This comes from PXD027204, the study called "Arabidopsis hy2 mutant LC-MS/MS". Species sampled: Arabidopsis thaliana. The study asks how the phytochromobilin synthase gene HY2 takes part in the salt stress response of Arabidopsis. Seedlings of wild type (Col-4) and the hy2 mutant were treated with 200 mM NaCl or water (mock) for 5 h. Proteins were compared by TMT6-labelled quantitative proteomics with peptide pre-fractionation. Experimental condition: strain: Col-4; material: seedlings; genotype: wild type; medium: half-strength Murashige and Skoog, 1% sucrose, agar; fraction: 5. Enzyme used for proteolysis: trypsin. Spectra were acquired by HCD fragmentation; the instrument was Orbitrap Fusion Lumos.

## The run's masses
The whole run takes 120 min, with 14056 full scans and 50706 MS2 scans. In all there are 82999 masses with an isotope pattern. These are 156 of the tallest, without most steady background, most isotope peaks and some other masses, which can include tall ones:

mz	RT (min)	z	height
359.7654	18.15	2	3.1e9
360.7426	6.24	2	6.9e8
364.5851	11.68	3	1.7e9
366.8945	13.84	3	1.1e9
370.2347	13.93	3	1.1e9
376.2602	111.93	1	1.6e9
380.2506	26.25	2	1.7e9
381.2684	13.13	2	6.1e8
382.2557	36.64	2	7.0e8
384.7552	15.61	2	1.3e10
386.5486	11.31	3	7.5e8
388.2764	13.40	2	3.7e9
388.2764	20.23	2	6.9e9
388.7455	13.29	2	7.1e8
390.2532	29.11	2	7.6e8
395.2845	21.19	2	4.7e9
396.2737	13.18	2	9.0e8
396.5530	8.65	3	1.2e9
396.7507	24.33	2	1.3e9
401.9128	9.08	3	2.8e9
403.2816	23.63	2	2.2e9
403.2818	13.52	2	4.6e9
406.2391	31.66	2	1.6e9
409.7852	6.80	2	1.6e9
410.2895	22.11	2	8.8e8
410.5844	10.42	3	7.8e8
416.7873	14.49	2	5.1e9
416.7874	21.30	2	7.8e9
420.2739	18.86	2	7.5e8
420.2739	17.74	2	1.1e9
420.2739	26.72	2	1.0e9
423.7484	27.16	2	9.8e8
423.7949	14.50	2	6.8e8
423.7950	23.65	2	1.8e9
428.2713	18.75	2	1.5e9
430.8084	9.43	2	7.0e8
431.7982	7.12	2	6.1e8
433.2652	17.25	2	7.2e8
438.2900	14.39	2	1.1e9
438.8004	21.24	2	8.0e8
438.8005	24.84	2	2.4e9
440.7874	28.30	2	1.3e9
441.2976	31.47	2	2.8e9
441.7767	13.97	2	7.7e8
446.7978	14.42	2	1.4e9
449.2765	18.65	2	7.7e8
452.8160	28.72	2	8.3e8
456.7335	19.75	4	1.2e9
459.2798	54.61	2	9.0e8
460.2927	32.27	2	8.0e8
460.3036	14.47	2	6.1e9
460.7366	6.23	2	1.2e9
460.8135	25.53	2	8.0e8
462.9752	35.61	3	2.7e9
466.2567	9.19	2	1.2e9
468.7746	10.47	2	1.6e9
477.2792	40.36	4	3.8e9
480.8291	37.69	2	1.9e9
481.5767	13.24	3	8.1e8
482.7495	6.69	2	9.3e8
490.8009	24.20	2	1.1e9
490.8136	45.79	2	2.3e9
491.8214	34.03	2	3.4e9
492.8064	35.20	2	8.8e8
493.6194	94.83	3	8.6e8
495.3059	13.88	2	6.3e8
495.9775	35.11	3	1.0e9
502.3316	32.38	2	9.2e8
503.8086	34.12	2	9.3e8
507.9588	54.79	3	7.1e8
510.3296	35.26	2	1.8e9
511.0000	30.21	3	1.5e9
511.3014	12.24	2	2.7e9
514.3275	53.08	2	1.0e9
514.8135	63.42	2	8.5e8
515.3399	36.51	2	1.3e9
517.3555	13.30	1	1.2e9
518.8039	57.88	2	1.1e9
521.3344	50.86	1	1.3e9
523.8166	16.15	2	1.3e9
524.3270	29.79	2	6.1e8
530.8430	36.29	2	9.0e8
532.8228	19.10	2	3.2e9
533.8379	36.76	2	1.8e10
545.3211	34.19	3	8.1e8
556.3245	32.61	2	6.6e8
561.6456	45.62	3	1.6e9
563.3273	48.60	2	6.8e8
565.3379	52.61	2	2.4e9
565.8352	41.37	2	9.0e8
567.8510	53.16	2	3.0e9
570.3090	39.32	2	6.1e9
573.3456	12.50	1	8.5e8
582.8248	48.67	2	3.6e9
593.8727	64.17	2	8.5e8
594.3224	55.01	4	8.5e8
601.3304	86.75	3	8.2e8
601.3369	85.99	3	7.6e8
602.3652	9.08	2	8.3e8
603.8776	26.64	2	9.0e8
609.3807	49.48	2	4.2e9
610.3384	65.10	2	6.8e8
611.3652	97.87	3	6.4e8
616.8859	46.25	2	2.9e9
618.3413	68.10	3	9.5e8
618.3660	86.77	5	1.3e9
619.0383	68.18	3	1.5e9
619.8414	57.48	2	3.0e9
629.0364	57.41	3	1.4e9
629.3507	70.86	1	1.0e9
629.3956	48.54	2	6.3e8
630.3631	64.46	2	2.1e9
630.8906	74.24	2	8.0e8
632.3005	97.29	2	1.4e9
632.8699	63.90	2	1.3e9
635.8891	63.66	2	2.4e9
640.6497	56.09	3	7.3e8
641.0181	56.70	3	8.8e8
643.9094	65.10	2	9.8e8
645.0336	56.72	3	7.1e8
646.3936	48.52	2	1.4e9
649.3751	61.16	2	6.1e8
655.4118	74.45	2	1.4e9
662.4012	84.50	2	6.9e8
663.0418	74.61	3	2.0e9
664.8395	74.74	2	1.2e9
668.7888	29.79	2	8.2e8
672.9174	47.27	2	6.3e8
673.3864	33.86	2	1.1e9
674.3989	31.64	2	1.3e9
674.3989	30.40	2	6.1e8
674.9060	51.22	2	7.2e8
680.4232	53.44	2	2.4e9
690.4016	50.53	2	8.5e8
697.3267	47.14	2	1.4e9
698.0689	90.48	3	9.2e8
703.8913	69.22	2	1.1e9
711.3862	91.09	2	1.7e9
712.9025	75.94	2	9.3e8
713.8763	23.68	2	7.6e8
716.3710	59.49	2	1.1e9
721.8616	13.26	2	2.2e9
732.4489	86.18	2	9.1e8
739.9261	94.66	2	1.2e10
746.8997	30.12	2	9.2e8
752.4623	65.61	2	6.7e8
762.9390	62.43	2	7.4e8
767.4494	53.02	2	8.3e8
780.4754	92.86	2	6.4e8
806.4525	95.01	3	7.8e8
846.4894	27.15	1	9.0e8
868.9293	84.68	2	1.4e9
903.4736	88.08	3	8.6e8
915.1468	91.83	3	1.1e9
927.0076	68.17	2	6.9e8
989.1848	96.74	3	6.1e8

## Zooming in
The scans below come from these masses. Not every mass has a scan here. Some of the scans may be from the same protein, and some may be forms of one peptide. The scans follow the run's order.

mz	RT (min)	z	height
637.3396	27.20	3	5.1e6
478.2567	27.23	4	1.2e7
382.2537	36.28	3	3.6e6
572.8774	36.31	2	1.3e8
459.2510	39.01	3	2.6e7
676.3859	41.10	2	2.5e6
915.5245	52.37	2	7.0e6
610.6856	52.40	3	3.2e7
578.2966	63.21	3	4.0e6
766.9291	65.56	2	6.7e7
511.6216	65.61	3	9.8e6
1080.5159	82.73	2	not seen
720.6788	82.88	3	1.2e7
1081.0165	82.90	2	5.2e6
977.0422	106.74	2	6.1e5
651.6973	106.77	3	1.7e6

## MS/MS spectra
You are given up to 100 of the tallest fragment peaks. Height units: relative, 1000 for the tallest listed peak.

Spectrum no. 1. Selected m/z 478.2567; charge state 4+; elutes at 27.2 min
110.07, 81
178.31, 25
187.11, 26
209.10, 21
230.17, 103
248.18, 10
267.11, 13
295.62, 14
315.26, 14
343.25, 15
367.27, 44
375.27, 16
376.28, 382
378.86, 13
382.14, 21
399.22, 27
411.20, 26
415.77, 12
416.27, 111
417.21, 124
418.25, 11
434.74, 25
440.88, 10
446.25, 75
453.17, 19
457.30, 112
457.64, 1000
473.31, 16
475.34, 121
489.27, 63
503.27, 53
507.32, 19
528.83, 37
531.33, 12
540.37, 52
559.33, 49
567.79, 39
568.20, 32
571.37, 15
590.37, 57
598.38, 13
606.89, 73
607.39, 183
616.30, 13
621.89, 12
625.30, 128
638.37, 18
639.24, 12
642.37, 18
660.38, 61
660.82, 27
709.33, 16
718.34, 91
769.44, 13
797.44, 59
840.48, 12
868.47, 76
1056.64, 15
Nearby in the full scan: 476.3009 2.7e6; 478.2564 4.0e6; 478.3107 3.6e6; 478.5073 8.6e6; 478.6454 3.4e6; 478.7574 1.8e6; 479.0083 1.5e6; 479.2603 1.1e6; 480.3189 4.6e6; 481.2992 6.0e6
Matches:
- [TMT6plex]-SELTHAHEDADVK[TMT6plex] - firm
Source protein: Predicted proline-rich protein (At4g28300, Q9M0H8)
Peak annotations: {"Imm-H": 110.07, "internal-HA": 209.10, "cleaved tag": 230.17, "internal-HE": 267.11, "y1": 376.28, "b8(3+)": 378.86, "internal-HED": 382.14, "b5(2+)": 399.22, "b9(3+)": 417.21, "a2": 418.25, "b6(2+)": 434.74, "b10(3+)": 440.88, "b2": 446.25, "internal-AHED": 453.17, "y2": 475.34, "b7(2+)": 503.27, "a3": 531.33, "b3": 559.33, "b8(2+)": 567.79, "y3": 590.37, "b9-18(2+)": 616.30, "b9(2+)": 625.30, "b4-18": 642.37, "b4": 660.38, "b10(2+)": 660.82, "b11-18(2+)": 709.33, "b11(2+)": 718.34, "a5": 769.44, "b5": 797.44, "a6": 840.48, "b6": 868.47}

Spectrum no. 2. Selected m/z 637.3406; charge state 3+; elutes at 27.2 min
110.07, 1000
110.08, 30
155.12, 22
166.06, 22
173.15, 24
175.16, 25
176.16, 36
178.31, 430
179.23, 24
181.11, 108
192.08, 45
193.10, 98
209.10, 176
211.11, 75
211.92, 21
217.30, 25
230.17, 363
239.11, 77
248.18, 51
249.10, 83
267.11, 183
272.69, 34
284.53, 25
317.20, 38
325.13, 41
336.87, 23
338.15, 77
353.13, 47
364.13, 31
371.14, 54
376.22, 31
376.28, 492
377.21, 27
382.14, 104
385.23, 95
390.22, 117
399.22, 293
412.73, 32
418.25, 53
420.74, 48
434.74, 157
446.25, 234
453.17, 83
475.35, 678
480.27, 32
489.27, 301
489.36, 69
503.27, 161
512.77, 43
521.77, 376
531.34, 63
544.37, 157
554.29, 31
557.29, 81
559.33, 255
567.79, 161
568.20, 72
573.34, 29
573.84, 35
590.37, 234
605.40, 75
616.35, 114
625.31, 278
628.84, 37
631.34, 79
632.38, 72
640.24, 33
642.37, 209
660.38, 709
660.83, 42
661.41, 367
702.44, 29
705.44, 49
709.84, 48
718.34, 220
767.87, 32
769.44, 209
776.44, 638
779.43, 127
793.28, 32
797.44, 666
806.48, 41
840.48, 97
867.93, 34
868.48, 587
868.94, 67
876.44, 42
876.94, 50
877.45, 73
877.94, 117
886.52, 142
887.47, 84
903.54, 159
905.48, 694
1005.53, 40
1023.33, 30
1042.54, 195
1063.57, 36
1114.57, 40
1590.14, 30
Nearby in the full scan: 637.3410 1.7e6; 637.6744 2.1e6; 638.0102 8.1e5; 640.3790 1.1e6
Same neutral mass as scan 1, in a different charge state and at about the same time. Shared peaks include that scan's b7(2+), b8(2+), b9(2+), b10(2+), b11(2+), y1, y2 and y3.
Matches:
- [TMT6plex]-SELTHAHEDADVK[TMT6plex] - firm
Source protein: Predicted proline-rich protein (At4g28300, Q9M0H8)
Peak annotations: {"Imm-H": 110.07, "internal-HA-28": 181.11, "internal-HA": 209.10, "cleaved tag": 230.17, "internal-TH": 239.11, "internal-HE-18": 249.10, "internal-HE": 267.11, "b1": 317.20, "internal-AHE": 338.15, "internal-HED-18": 364.13, "y1": 376.28, "internal-HED": 382.14, "b5-18(2+)": 390.22, "b5(2+)": 399.22, "a2": 418.25, "b6(2+)": 434.74, "b2": 446.25, "internal-AHED": 453.17, "y2": 475.35, "b7(2+)": 503.27, "y7-18(2+)": 512.77, "y7(2+)": 521.77, "a3": 531.34, "y8(2+)": 557.29, "b3": 559.33, "b8(2+)": 567.79, "y3": 590.37, "b9(2+)": 625.31, "precursor-18(3+)": 631.34, "a4": 632.38, "b4-18": 642.37, "b4": 660.38, "b10(2+)": 660.83, "y4": 661.41, "b11(2+)": 718.34, "b12(2+)": 767.87, "a5": 769.44, "y5": 776.44, "b5-18": 779.43, "b5": 797.44, "a6": 840.48, "b6": 868.48, "y6-18": 887.47, "y6": 905.48, "b7": 1005.53, "y7": 1042.54}

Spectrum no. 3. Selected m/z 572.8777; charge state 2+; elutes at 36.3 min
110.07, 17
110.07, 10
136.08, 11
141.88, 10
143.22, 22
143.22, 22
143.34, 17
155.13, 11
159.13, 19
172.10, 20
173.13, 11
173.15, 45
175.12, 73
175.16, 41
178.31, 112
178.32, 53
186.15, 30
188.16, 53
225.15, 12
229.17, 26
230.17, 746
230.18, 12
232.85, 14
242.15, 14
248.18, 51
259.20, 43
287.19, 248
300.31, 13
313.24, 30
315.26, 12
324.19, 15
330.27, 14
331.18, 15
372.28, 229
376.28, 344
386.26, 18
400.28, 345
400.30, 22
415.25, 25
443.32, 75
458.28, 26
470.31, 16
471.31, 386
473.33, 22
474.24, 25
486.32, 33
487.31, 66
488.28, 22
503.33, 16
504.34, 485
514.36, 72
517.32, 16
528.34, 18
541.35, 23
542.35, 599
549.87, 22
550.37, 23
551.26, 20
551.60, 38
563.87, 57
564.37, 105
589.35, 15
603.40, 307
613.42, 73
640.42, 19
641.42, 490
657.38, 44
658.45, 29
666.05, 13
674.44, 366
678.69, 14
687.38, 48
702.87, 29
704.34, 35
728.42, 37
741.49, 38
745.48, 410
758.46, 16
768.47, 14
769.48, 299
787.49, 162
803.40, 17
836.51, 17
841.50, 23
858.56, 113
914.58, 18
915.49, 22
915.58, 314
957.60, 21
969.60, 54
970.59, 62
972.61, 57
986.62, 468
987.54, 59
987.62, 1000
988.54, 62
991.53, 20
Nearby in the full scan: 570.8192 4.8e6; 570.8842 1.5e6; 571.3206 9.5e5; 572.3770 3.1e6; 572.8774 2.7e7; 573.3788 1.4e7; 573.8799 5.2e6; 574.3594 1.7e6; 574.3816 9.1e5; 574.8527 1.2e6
Matches:
- [TMT6plex]-GLAAVQK[TMT6plex] - firm
Source protein: T1N6.22 protein (T1N6.22, Q9LQ75)
Peak annotations: {"cleaved tag": 230.17, "internal-AAV": 242.15, "a1": 259.20, "b1": 287.19, "a2": 372.28, "y1": 376.28, "b2": 400.28, "a3": 443.32, "b3": 471.31, "y2-18": 486.32, "y2-17": 487.31, "y2": 504.34, "a4": 514.36, "b4": 542.35, "precursor-18(2+)": 563.87, "precursor-17(2+)": 564.37, "y3": 603.40, "a5": 613.42, "b5": 641.42, "y4": 674.44, "a6": 741.49, "y5": 745.48, "b6": 769.48, "y6": 858.56}

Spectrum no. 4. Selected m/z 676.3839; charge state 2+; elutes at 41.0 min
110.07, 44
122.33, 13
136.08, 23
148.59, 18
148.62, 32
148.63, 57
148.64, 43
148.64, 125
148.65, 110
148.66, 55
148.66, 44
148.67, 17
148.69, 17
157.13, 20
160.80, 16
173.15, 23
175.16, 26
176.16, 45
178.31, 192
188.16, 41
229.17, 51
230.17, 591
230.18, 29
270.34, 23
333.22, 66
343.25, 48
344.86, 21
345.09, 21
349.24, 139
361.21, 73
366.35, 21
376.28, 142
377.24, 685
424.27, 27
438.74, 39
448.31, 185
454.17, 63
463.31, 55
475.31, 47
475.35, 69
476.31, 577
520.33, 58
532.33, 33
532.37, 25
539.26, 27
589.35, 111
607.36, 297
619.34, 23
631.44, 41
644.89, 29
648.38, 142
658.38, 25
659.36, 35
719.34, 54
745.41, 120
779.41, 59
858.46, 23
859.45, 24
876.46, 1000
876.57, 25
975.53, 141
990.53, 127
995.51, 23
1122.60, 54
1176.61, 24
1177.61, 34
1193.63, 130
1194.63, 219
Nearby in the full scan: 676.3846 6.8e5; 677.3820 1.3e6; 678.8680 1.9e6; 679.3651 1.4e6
Matches:
- [TMT6plex]-FVPGDSGSK[TMT6plex] - good
Source protein: Cytosolic endo-beta-N-acetylglucosaminidase 1 (ENGASE1, F4JZC2)
Peak annotations: {"cleaved tag": 230.17, "a1": 349.24, "y1": 376.28, "b1": 377.24, "y7(2+)": 438.74, "a2": 448.31, "y2": 463.31, "b2": 476.31, "y3": 520.33, "y4-18": 589.35, "y4": 607.36, "b5": 745.41, "y6": 779.41, "y7-18": 858.46, "y7-18+i": 859.45, "y7": 876.46, "y8": 975.53}

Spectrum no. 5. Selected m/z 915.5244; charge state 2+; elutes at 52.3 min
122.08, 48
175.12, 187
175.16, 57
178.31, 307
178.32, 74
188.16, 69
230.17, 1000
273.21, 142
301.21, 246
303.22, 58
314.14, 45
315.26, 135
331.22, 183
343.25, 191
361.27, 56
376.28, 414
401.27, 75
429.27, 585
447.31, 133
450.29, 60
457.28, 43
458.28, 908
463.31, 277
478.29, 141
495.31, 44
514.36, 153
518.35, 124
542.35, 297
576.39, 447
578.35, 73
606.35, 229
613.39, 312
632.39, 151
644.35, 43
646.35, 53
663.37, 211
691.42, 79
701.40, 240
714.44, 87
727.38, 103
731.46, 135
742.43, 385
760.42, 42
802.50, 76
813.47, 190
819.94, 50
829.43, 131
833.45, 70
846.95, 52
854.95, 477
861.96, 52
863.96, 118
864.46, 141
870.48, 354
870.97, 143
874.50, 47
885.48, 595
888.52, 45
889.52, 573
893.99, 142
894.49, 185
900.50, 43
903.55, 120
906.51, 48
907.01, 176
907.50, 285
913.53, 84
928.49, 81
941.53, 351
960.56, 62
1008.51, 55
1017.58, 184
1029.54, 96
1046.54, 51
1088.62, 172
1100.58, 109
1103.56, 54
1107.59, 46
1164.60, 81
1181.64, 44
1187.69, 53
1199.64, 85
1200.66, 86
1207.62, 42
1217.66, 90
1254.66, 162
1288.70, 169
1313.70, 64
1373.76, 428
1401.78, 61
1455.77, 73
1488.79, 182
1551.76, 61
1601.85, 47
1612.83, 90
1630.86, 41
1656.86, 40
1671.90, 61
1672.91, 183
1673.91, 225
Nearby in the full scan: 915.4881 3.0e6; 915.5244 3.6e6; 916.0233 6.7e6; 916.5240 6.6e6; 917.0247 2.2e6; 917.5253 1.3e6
Matches:
- [TMT6plex]-AQIAEAGAPTDISK[TMT6plex] - firm
Source protein: T1N6.22 protein (T1N6.22, Q9LQ75)
Peak annotations: {"cleaved tag": 230.17, "a1": 273.21, "b1": 301.21, "internal-PTD": 314.14, "y1": 376.28, "a2": 401.27, "b2": 429.27, "y2": 463.31, "a3": 514.36, "b3": 542.35, "y3": 576.39, "b4": 613.39, "y4": 691.42, "y12(2+)": 701.40, "a5": 714.44, "b5": 742.43, "b6": 813.47, "b7": 870.48, "y6": 889.52, "precursor-18(2+)": 906.51, "precursor-17(2+)": 907.01, "a8": 913.53, "b8": 941.53, "y7": 960.56, "y8": 1017.58, "y9": 1088.62, "y10-18": 1199.64, "y10-18+i": 1200.66, "y10": 1217.66, "b11": 1254.66, "y11": 1288.70, "y12": 1401.78}

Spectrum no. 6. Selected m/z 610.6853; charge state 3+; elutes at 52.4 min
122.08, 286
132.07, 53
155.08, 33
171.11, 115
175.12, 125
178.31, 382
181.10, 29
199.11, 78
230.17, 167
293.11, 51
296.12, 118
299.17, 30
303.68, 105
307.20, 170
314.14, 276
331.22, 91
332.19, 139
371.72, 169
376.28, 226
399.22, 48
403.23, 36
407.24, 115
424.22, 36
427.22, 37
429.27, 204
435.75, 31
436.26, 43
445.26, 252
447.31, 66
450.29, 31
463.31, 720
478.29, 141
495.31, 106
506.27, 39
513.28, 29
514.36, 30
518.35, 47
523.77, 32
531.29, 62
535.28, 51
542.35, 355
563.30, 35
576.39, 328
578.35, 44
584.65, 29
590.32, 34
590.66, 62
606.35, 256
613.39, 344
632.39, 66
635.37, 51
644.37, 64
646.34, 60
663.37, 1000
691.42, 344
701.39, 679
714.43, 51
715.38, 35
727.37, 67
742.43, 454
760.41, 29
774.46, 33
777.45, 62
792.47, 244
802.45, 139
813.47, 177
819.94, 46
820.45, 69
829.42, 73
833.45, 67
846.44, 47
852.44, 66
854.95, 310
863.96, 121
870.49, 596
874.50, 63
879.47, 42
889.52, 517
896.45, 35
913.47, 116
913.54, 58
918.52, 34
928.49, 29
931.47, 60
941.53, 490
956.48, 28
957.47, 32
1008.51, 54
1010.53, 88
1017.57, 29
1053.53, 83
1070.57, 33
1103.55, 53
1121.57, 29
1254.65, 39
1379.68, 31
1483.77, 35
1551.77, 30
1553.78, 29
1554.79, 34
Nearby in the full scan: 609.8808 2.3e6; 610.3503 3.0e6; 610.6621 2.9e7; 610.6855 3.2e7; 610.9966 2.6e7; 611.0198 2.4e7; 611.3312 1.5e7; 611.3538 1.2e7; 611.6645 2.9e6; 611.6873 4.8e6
Same neutral mass as scan 5, in a different charge state and at about the same time. The peaks in common include scan 5's b11, y1, y2, y3, y4, y6, y8 and y12(2+).
Matches:
- [TMT6plex]-AQIAEAGAPTDISK[TMT6plex] - firm
Source protein: T1N6.22 protein (T1N6.22, Q9LQ75)
Peak annotations: {"internal-PT-28": 171.11, "internal-PT-18": 181.10, "internal-PT": 199.11, "cleaved tag": 230.17, "internal-PTD-18": 296.12, "internal-PTD": 314.14, "y1": 376.28, "internal-PTDI": 427.22, "b2": 429.27, "y6-18(2+)": 436.26, "y6(2+)": 445.26, "y2": 463.31, "a3": 514.36, "b3": 542.35, "y3": 576.39, "b4": 613.39, "y4": 691.42, "y12(2+)": 701.39, "a5": 714.43, "b5": 742.43, "y5-18": 774.46, "y5": 792.47, "b6": 813.47, "b7": 870.49, "y6": 889.52, "b8": 941.53, "y8": 1017.57, "b11": 1254.65}

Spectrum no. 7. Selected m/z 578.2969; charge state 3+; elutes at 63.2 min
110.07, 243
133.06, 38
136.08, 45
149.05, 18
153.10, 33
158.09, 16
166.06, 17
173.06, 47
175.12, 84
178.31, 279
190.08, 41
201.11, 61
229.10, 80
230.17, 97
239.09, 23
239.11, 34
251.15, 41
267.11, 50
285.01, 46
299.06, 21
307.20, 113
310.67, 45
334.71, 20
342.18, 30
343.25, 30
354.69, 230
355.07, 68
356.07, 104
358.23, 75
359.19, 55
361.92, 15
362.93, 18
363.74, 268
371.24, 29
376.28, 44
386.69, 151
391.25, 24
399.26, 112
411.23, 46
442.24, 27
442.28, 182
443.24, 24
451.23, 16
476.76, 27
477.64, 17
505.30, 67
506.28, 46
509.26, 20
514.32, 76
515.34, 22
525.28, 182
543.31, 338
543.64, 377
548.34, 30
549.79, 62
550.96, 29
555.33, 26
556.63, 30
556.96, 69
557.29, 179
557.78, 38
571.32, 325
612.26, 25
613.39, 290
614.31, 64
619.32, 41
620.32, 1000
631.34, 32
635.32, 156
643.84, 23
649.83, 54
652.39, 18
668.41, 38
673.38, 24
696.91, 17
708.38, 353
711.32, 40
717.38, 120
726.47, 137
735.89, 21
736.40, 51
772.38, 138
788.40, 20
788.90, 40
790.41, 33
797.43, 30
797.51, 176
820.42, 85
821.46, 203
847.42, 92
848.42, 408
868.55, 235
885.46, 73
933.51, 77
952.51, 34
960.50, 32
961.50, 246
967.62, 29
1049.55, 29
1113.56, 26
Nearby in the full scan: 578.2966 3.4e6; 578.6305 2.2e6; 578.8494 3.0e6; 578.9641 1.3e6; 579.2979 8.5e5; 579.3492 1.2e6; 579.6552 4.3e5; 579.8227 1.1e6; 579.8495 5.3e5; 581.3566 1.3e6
Matches:
- [TMT6plex]-QFDPMLHEAIM[Oxidation]R - firm
Source protein: GrpE protein homolog (EMB1241, Q9XQC7)
Peak annotations: {"Imm-H": 110.07, "y1-17": 158.09, "y1": 175.12, "cleaved tag": 230.17, "internal-PML": 342.18, "y6-64(2+)": 354.69, "b1": 358.23, "y3-64": 371.24, "y6(2+)": 386.69, "y7-64(2+)": 411.23, "y4-64": 442.28, "y7(2+)": 443.24, "internal-LHEA": 451.23, "b2": 505.30, "y4": 506.28, "b7(2+)": 549.79, "precursor-64(3+)": 556.96, "y5-64": 571.32, "b8(2+)": 614.31, "b3": 620.32, "y5": 635.32, "b9(2+)": 649.83, "y6-64": 708.38, "b4": 717.38, "y6": 772.38, "a5": 820.42, "y7-64": 821.46, "b5": 848.42, "y7": 885.46, "a6": 933.51, "y8-64": 952.51, "b6": 961.50, "y9": 1113.56}

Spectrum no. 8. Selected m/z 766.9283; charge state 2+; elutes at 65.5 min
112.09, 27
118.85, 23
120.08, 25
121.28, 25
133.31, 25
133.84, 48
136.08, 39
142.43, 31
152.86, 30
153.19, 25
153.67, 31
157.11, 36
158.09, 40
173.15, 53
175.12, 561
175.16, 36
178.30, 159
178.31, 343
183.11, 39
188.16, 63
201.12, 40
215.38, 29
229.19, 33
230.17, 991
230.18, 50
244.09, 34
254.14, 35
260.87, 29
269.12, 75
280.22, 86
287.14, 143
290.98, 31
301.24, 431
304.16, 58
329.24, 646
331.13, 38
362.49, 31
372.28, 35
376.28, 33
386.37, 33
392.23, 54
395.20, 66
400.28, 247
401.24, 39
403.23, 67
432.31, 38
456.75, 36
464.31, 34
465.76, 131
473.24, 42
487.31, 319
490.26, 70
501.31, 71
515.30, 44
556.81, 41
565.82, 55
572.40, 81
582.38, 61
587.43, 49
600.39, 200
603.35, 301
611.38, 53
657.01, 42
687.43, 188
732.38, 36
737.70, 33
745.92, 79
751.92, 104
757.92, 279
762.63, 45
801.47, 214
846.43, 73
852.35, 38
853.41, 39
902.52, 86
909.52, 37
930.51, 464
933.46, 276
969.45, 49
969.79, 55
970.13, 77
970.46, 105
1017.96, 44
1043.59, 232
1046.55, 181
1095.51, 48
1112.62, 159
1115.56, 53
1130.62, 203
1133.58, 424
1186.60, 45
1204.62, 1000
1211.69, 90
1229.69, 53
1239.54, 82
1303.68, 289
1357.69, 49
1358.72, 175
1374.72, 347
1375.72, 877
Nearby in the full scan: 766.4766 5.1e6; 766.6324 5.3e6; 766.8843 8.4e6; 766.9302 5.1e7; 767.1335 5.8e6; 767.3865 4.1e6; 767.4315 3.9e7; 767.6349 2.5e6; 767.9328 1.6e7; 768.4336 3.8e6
Matches:
- [TMT6plex]-VASLSNELSVER - firm
Source protein: GrpE protein homolog (EMB1241, Q9XQC7)
Peak annotations: {"Imm-R-17": 112.09, "y1-18": 157.11, "y1-17": 158.09, "y1": 175.12, "internal-SL-18": 183.11, "internal-SL": 201.12, "cleaved tag": 230.17, "internal-NE": 244.09, "y2-17": 287.14, "a1": 301.24, "y2": 304.16, "b1": 329.24, "internal-SNE": 331.13, "a2": 372.28, "b2": 400.28, "y3": 403.23, "y4-17": 473.24, "b3": 487.31, "y4": 490.26, "a4": 572.40, "b4-18": 582.38, "b4": 600.39, "y5": 603.35, "b5": 687.43, "y6": 732.38, "precursor-18(2+)": 757.92, "b6": 801.47, "y7": 846.43, "a7": 902.52, "b7": 930.51, "y8": 933.46, "b8": 1043.59, "y9": 1046.55, "b9-18": 1112.62, "y10-18": 1115.56, "b9": 1130.62, "y10": 1133.58, "y11-18": 1186.60, "y11": 1204.62, "b10-18": 1211.69, "b10": 1229.69}

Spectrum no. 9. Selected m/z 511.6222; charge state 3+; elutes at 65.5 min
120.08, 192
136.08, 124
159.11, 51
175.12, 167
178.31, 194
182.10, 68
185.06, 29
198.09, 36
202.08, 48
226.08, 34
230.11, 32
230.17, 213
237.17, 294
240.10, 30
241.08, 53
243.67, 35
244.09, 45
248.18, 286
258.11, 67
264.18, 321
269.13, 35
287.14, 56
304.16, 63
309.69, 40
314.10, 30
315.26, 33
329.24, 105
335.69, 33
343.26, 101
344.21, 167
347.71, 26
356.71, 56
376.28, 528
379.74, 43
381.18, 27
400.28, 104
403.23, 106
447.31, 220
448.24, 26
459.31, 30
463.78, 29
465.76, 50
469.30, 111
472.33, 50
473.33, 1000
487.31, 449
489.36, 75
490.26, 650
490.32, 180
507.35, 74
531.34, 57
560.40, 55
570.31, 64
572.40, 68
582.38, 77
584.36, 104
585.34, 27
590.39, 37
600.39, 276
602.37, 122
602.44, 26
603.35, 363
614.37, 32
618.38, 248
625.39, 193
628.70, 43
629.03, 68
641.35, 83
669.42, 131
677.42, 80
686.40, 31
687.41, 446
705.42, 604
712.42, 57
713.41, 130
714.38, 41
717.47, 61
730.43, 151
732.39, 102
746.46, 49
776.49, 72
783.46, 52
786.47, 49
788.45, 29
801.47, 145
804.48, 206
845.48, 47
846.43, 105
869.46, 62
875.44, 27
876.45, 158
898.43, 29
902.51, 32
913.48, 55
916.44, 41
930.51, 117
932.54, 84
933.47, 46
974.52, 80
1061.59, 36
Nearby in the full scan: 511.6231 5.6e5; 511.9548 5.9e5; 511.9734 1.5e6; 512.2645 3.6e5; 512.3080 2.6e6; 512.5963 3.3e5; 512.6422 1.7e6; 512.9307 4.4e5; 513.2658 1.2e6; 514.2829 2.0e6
Same neutral mass as scan 8, in a different charge state and at about the same time. The peaks in common include scan 8's y1, y2, y3, y4, y5, y6, y7 and y8.
Matches:
- [TMT6plex]-VASLSNELSVER - firm
Source protein: GrpE protein homolog (EMB1241, Q9XQC7)
Peak annotations: {"y1": 175.12, "cleaved tag": 230.17, "y2-17": 287.14, "y2": 304.16, "b1": 329.24, "b2": 400.28, "y3": 403.23, "a3": 459.31, "b3-18": 469.30, "b3": 487.31, "y4": 490.26, "a4": 572.40, "b4-18": 582.38, "y5-18": 585.34, "b4": 600.39, "y5": 603.35, "b5-18": 669.42, "y6-18": 714.38, "y6": 732.39, "b6-18": 783.46, "b6": 801.47, "y7": 846.43, "a7": 902.51, "b7-17": 913.48, "y8-17": 916.44, "b7": 930.51, "y8": 933.47}
Likely interfering peptide: [TMT6plex]-LFQSVQEPK[TMT6plex], 3+, precursor 511.97. Ions: y1 376.28, y2 473.33, b2 490.32, y3 602.37, b3 618.38, b4 705.42, y4 730.43, b5 804.48, b6 932.54, b7 1061.59

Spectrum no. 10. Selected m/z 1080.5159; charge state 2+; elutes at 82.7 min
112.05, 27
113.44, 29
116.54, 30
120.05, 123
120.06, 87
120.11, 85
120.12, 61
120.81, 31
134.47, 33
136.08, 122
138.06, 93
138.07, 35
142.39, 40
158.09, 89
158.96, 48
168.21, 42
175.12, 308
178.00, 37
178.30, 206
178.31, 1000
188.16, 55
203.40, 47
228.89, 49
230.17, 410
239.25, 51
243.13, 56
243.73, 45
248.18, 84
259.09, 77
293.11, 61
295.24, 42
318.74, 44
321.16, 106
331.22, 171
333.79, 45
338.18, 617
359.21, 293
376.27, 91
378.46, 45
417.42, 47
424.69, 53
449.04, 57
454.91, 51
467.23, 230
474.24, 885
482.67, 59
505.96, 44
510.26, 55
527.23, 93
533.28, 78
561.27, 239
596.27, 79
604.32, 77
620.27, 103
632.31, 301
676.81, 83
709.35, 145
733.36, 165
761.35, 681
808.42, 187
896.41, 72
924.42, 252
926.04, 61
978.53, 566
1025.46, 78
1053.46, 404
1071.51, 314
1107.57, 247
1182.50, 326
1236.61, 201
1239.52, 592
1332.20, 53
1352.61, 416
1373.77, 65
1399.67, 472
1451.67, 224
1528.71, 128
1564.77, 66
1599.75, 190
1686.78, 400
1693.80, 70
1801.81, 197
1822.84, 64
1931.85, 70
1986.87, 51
Matches:
- [TMT6plex]-EDSAEYEEGIVLEEYR - firm
Source protein: GrpE protein homolog (EMB1241, Q9XQC7)
Peak annotations: {"Imm-Y": 136.08, "y1-17": 158.09, "y1": 175.12, "cleaved tag": 230.17, "internal-LE": 243.13, "internal-EE": 259.09, "internal-EY": 293.11, "y2-17": 321.16, "a1": 331.22, "y2": 338.18, "b1": 359.21, "y3": 467.23, "b2": 474.24, "a3": 533.28, "b3": 561.27, "y4": 596.27, "a4": 604.32, "b4": 632.31, "y5": 709.35, "a5": 733.36, "b5": 761.35, "y6": 808.42, "a6": 896.41, "b6": 924.42, "y8": 978.53, "a7": 1025.46, "b7": 1053.46, "precursor-18(2+)": 1071.51, "y9": 1107.57, "b8": 1182.50, "y10": 1236.61, "b9": 1239.52, "b10": 1352.61, "y11": 1399.67, "b11": 1451.67, "y12": 1528.71, "b12": 1564.77, "y13": 1599.75, "y14": 1686.78, "b13": 1693.80, "y15": 1801.81, "b14": 1822.84}

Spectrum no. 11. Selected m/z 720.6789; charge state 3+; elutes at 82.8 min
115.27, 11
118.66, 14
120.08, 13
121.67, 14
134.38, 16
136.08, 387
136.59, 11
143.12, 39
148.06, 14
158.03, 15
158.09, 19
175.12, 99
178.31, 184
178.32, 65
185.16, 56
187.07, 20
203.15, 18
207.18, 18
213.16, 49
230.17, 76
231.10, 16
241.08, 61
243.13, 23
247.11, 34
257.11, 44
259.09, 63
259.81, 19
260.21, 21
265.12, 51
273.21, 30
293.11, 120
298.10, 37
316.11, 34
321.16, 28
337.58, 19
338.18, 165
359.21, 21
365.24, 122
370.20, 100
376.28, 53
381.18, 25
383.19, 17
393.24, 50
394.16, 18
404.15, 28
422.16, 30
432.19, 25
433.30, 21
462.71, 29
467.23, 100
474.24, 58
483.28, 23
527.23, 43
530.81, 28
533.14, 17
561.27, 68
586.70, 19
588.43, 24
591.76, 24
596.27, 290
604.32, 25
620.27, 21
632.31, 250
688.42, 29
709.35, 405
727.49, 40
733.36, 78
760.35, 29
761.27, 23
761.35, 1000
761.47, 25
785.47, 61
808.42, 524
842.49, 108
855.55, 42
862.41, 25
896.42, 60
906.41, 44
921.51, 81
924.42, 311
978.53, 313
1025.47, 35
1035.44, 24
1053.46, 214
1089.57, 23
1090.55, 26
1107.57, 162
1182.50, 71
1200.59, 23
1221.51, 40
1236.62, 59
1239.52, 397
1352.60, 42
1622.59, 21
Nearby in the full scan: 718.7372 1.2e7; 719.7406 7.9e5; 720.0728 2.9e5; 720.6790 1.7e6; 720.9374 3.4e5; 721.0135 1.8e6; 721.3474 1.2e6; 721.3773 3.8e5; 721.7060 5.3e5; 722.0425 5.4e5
The same neutral mass as scan 10, at another charge and at about the same time. Recurring here: scan 10's y2, y3, y4, y5, y6, y8, y9 and y10.
Matches:
- [TMT6plex]-EDSAEYEEGIVLEEYR - firm
Source protein: GrpE protein homolog (EMB1241, Q9XQC7)
Peak annotations: {"Imm-Y": 136.08, "y1-17": 158.09, "y1": 175.12, "internal-IV-28": 185.16, "internal-EG": 187.07, "internal-IV": 213.16, "cleaved tag": 230.17, "internal-EE-28": 231.10, "internal-EE-18": 241.08, "internal-LE": 243.13, "internal-EE": 259.09, "internal-EY-28": 265.12, "internal-EY": 293.11, "internal-EEG-18": 298.10, "internal-EEG": 316.11, "y2-17": 321.16, "y2": 338.18, "b1": 359.21, "internal-EYE-18": 404.15, "internal-EYE": 422.16, "y3": 467.23, "b2": 474.24, "b3": 561.27, "y4": 596.27, "a4": 604.32, "b4": 632.31, "y5": 709.35, "a5": 733.36, "b5": 761.35, "y6": 808.42, "a6": 896.42, "b6-18": 906.41, "y7": 921.51, "b6": 924.42, "y8": 978.53, "a7": 1025.47, "b7-18": 1035.44, "b7": 1053.46, "y9-18": 1089.57, "y9-17": 1090.55, "y9": 1107.57, "b8": 1182.50, "b9-18": 1221.51, "y10": 1236.62, "b9": 1239.52, "b10": 1352.60}

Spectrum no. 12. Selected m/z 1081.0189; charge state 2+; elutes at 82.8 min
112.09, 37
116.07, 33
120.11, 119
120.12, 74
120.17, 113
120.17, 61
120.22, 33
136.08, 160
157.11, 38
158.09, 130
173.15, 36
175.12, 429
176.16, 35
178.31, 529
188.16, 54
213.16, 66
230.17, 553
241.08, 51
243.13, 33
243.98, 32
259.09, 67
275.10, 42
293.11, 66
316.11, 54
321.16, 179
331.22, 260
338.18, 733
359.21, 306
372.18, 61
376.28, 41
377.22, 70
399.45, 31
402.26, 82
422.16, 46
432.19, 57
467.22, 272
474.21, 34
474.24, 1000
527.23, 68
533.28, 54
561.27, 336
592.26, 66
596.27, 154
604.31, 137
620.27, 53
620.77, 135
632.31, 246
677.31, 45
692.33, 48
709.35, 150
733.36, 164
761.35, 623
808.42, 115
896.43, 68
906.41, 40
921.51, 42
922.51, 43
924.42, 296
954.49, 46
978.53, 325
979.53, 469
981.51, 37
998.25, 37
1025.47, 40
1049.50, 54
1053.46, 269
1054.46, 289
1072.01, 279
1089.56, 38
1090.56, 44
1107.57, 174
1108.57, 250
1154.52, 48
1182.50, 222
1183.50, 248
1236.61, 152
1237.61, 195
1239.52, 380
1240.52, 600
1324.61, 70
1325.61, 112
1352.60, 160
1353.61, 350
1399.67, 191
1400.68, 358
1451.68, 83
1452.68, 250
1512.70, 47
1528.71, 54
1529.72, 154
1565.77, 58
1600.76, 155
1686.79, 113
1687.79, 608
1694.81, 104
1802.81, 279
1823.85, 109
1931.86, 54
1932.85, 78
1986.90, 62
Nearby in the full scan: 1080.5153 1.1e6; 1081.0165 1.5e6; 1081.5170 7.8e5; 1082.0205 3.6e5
Matches:
- [TMT6plex]-EDSAEYEEGIVLEEYR with an M+1 precursor - firm
Source protein: GrpE protein homolog (EMB1241, Q9XQC7)
Peak annotations: {"Imm-R-17": 112.09, "Imm-Y": 136.08, "y1-18": 157.11, "y1-17": 158.09, "y1": 175.12, "internal-IV": 213.16, "cleaved tag": 230.17, "internal-EE-18": 241.08, "internal-LE": 243.13, "internal-EE": 259.09, "internal-EY-18": 275.10, "internal-EY": 293.11, "internal-EEG": 316.11, "y2-17": 321.16, "a1": 331.22, "y2": 338.18, "b1": 359.21, "internal-LEE": 372.18, "internal-EYE": 422.16, "y3": 467.22, "b2": 474.24, "a3": 533.28, "b3": 561.27, "y4": 596.27, "a4": 604.31, "b4": 632.31, "y5-17": 692.33, "y5": 709.35, "a5": 733.36, "b5": 761.35, "y6": 808.42, "a6": 896.43, "b6-18": 906.41, "y7": 921.51, "y7+i": 922.51, "b6": 924.42, "y8": 978.53, "y8+i": 979.53, "b7": 1053.46, "b7+i": 1054.46, "precursor-17(2+)": 1072.01, "y9-18": 1089.56, "y9-18+i": 1090.56, "y9": 1107.57, "y9+i": 1108.57, "b8": 1182.50, "b8+i": 1183.50, "y10": 1236.61, "y10+i": 1237.61, "b9": 1239.52, "b9+i": 1240.52, "a10": 1324.61, "a10+i": 1325.61, "b10": 1352.60, "b10+i": 1353.61, "y11": 1399.67, "y11+i": 1400.68, "b11": 1451.68, "b11+i": 1452.68, "y12": 1528.71, "y12+i": 1529.72, "y14": 1686.79, "y14+i": 1687.79}

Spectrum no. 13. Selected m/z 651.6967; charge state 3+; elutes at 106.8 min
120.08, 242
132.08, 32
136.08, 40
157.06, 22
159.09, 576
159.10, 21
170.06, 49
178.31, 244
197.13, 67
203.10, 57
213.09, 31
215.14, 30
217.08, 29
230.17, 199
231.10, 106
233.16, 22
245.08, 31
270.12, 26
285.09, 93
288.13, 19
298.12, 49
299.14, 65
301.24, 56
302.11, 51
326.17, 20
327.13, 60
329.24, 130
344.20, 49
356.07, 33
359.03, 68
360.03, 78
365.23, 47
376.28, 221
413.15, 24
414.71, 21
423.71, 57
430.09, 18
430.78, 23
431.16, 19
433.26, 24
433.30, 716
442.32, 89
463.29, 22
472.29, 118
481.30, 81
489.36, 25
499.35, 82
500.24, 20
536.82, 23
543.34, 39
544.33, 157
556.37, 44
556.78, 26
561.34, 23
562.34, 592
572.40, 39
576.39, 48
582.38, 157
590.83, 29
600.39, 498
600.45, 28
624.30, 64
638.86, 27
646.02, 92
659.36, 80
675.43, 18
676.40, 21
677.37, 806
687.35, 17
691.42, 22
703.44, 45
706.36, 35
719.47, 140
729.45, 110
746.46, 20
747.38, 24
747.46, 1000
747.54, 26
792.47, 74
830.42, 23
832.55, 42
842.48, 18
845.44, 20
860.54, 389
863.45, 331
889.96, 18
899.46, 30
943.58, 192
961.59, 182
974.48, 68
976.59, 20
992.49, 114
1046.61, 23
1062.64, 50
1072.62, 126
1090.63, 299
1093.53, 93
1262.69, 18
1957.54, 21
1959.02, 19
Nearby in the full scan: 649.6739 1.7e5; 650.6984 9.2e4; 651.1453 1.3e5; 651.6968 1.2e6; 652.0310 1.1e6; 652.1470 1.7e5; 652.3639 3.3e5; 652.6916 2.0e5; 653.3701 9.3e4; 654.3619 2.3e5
Matches:
- [TMT6plex]-VLGTFITEWDEGK[TMT6plex] - firm
Source protein: Cytosolic endo-beta-N-acetylglucosaminidase 1 (ENGASE1, F4JZC2) (or a close relative)
Peak annotations: {"Imm-F": 120.08, "Imm-W": 159.09, "internal-IT-18": 197.13, "internal-TE-28": 203.10, "internal-TE-18": 213.09, "internal-IT": 215.14, "internal-DE-28": 217.08, "cleaved tag": 230.17, "internal-TE": 231.10, "internal-DE": 245.08, "a1": 301.24, "internal-WD": 302.11, "b1": 329.24, "y1": 376.28, "internal-EWD-18": 413.15, "y5-17(2+)": 423.71, "internal-EWD": 431.16, "y2": 433.30, "b2": 442.32, "b3": 499.35, "y3-18": 544.33, "y3": 562.34, "a4": 572.40, "b4-18": 582.38, "b4": 600.39, "precursor-17(3+)": 646.02, "y4-18": 659.36, "y4": 677.37, "a5": 719.47, "b5-18": 729.45, "y11-18(2+)": 747.38, "b5": 747.46, "a6": 832.55, "y5-18": 845.44, "b6": 860.54, "y5": 863.45, "b7-18": 943.58, "b7": 961.59, "y6-18": 974.48, "y6": 992.49, "a8": 1062.64, "b8-18": 1072.62, "b8": 1090.63, "y7": 1093.53}

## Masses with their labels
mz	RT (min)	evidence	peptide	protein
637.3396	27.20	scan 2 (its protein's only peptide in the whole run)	[TMT6plex]-SELTHAHEDADVK[TMT6plex]	Predicted proline-rich protein (Q9M0H8) (rests on one peptide)
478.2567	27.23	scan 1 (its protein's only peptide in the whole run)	[TMT6plex]-SELTHAHEDADVK[TMT6plex]	Predicted proline-rich protein (Q9M0H8) (rests on one peptide)
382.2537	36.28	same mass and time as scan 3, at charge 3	[TMT6plex]-GLAAVQK[TMT6plex]	T1N6.22
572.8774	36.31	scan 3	[TMT6plex]-GLAAVQK[TMT6plex]	T1N6.22
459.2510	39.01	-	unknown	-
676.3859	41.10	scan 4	[TMT6plex]-FVPGDSGSK[TMT6plex]	ENGASE1
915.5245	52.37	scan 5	[TMT6plex]-AQIAEAGAPTDISK[TMT6plex]	T1N6.22
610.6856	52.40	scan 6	[TMT6plex]-AQIAEAGAPTDISK[TMT6plex]	T1N6.22
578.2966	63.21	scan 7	[TMT6plex]-QFDPMLHEAIM[Oxidation]R	GrpE protein homolog (Q9XQC7)
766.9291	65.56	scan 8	[TMT6plex]-VASLSNELSVER	GrpE protein homolog (Q9XQC7)
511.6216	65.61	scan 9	[TMT6plex]-VASLSNELSVER	GrpE protein homolog (Q9XQC7)
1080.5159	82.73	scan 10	[TMT6plex]-EDSAEYEEGIVLEEYR	GrpE protein homolog (Q9XQC7)
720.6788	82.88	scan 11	[TMT6plex]-EDSAEYEEGIVLEEYR	GrpE protein homolog (Q9XQC7)
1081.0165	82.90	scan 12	[TMT6plex]-EDSAEYEEGIVLEEYR with an M+1 precursor	GrpE protein homolog (Q9XQC7)
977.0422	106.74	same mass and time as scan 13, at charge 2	[TMT6plex]-VLGTFITEWDEGK[TMT6plex]	ENGASE1 (or a close relative)
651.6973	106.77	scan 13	[TMT6plex]-VLGTFITEWDEGK[TMT6plex]	ENGASE1 (or a close relative)

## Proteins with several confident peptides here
- Scans 3, 5 and 6: 2 peptides of T1N6.22 protein (T1N6.22, Q9LQ75). These scans cover residues 71-77 and 137-150 of its 325 residues.
- Scans 4 and 13: 2 peptides of Cytosolic endo-beta-N-acetylglucosaminidase 1 (ENGASE1, F4JZC2). These scans cover residues 127-139 and 561-569 of its 680 residues. 1 of the peptides could also come from a close relative.
- Scans 7, 8, 9, 10, 11 and 12: 3 peptides of GrpE protein homolog (EMB1241, Q9XQC7). These scans cover residues 152-163 and 252-279 of its 326 residues.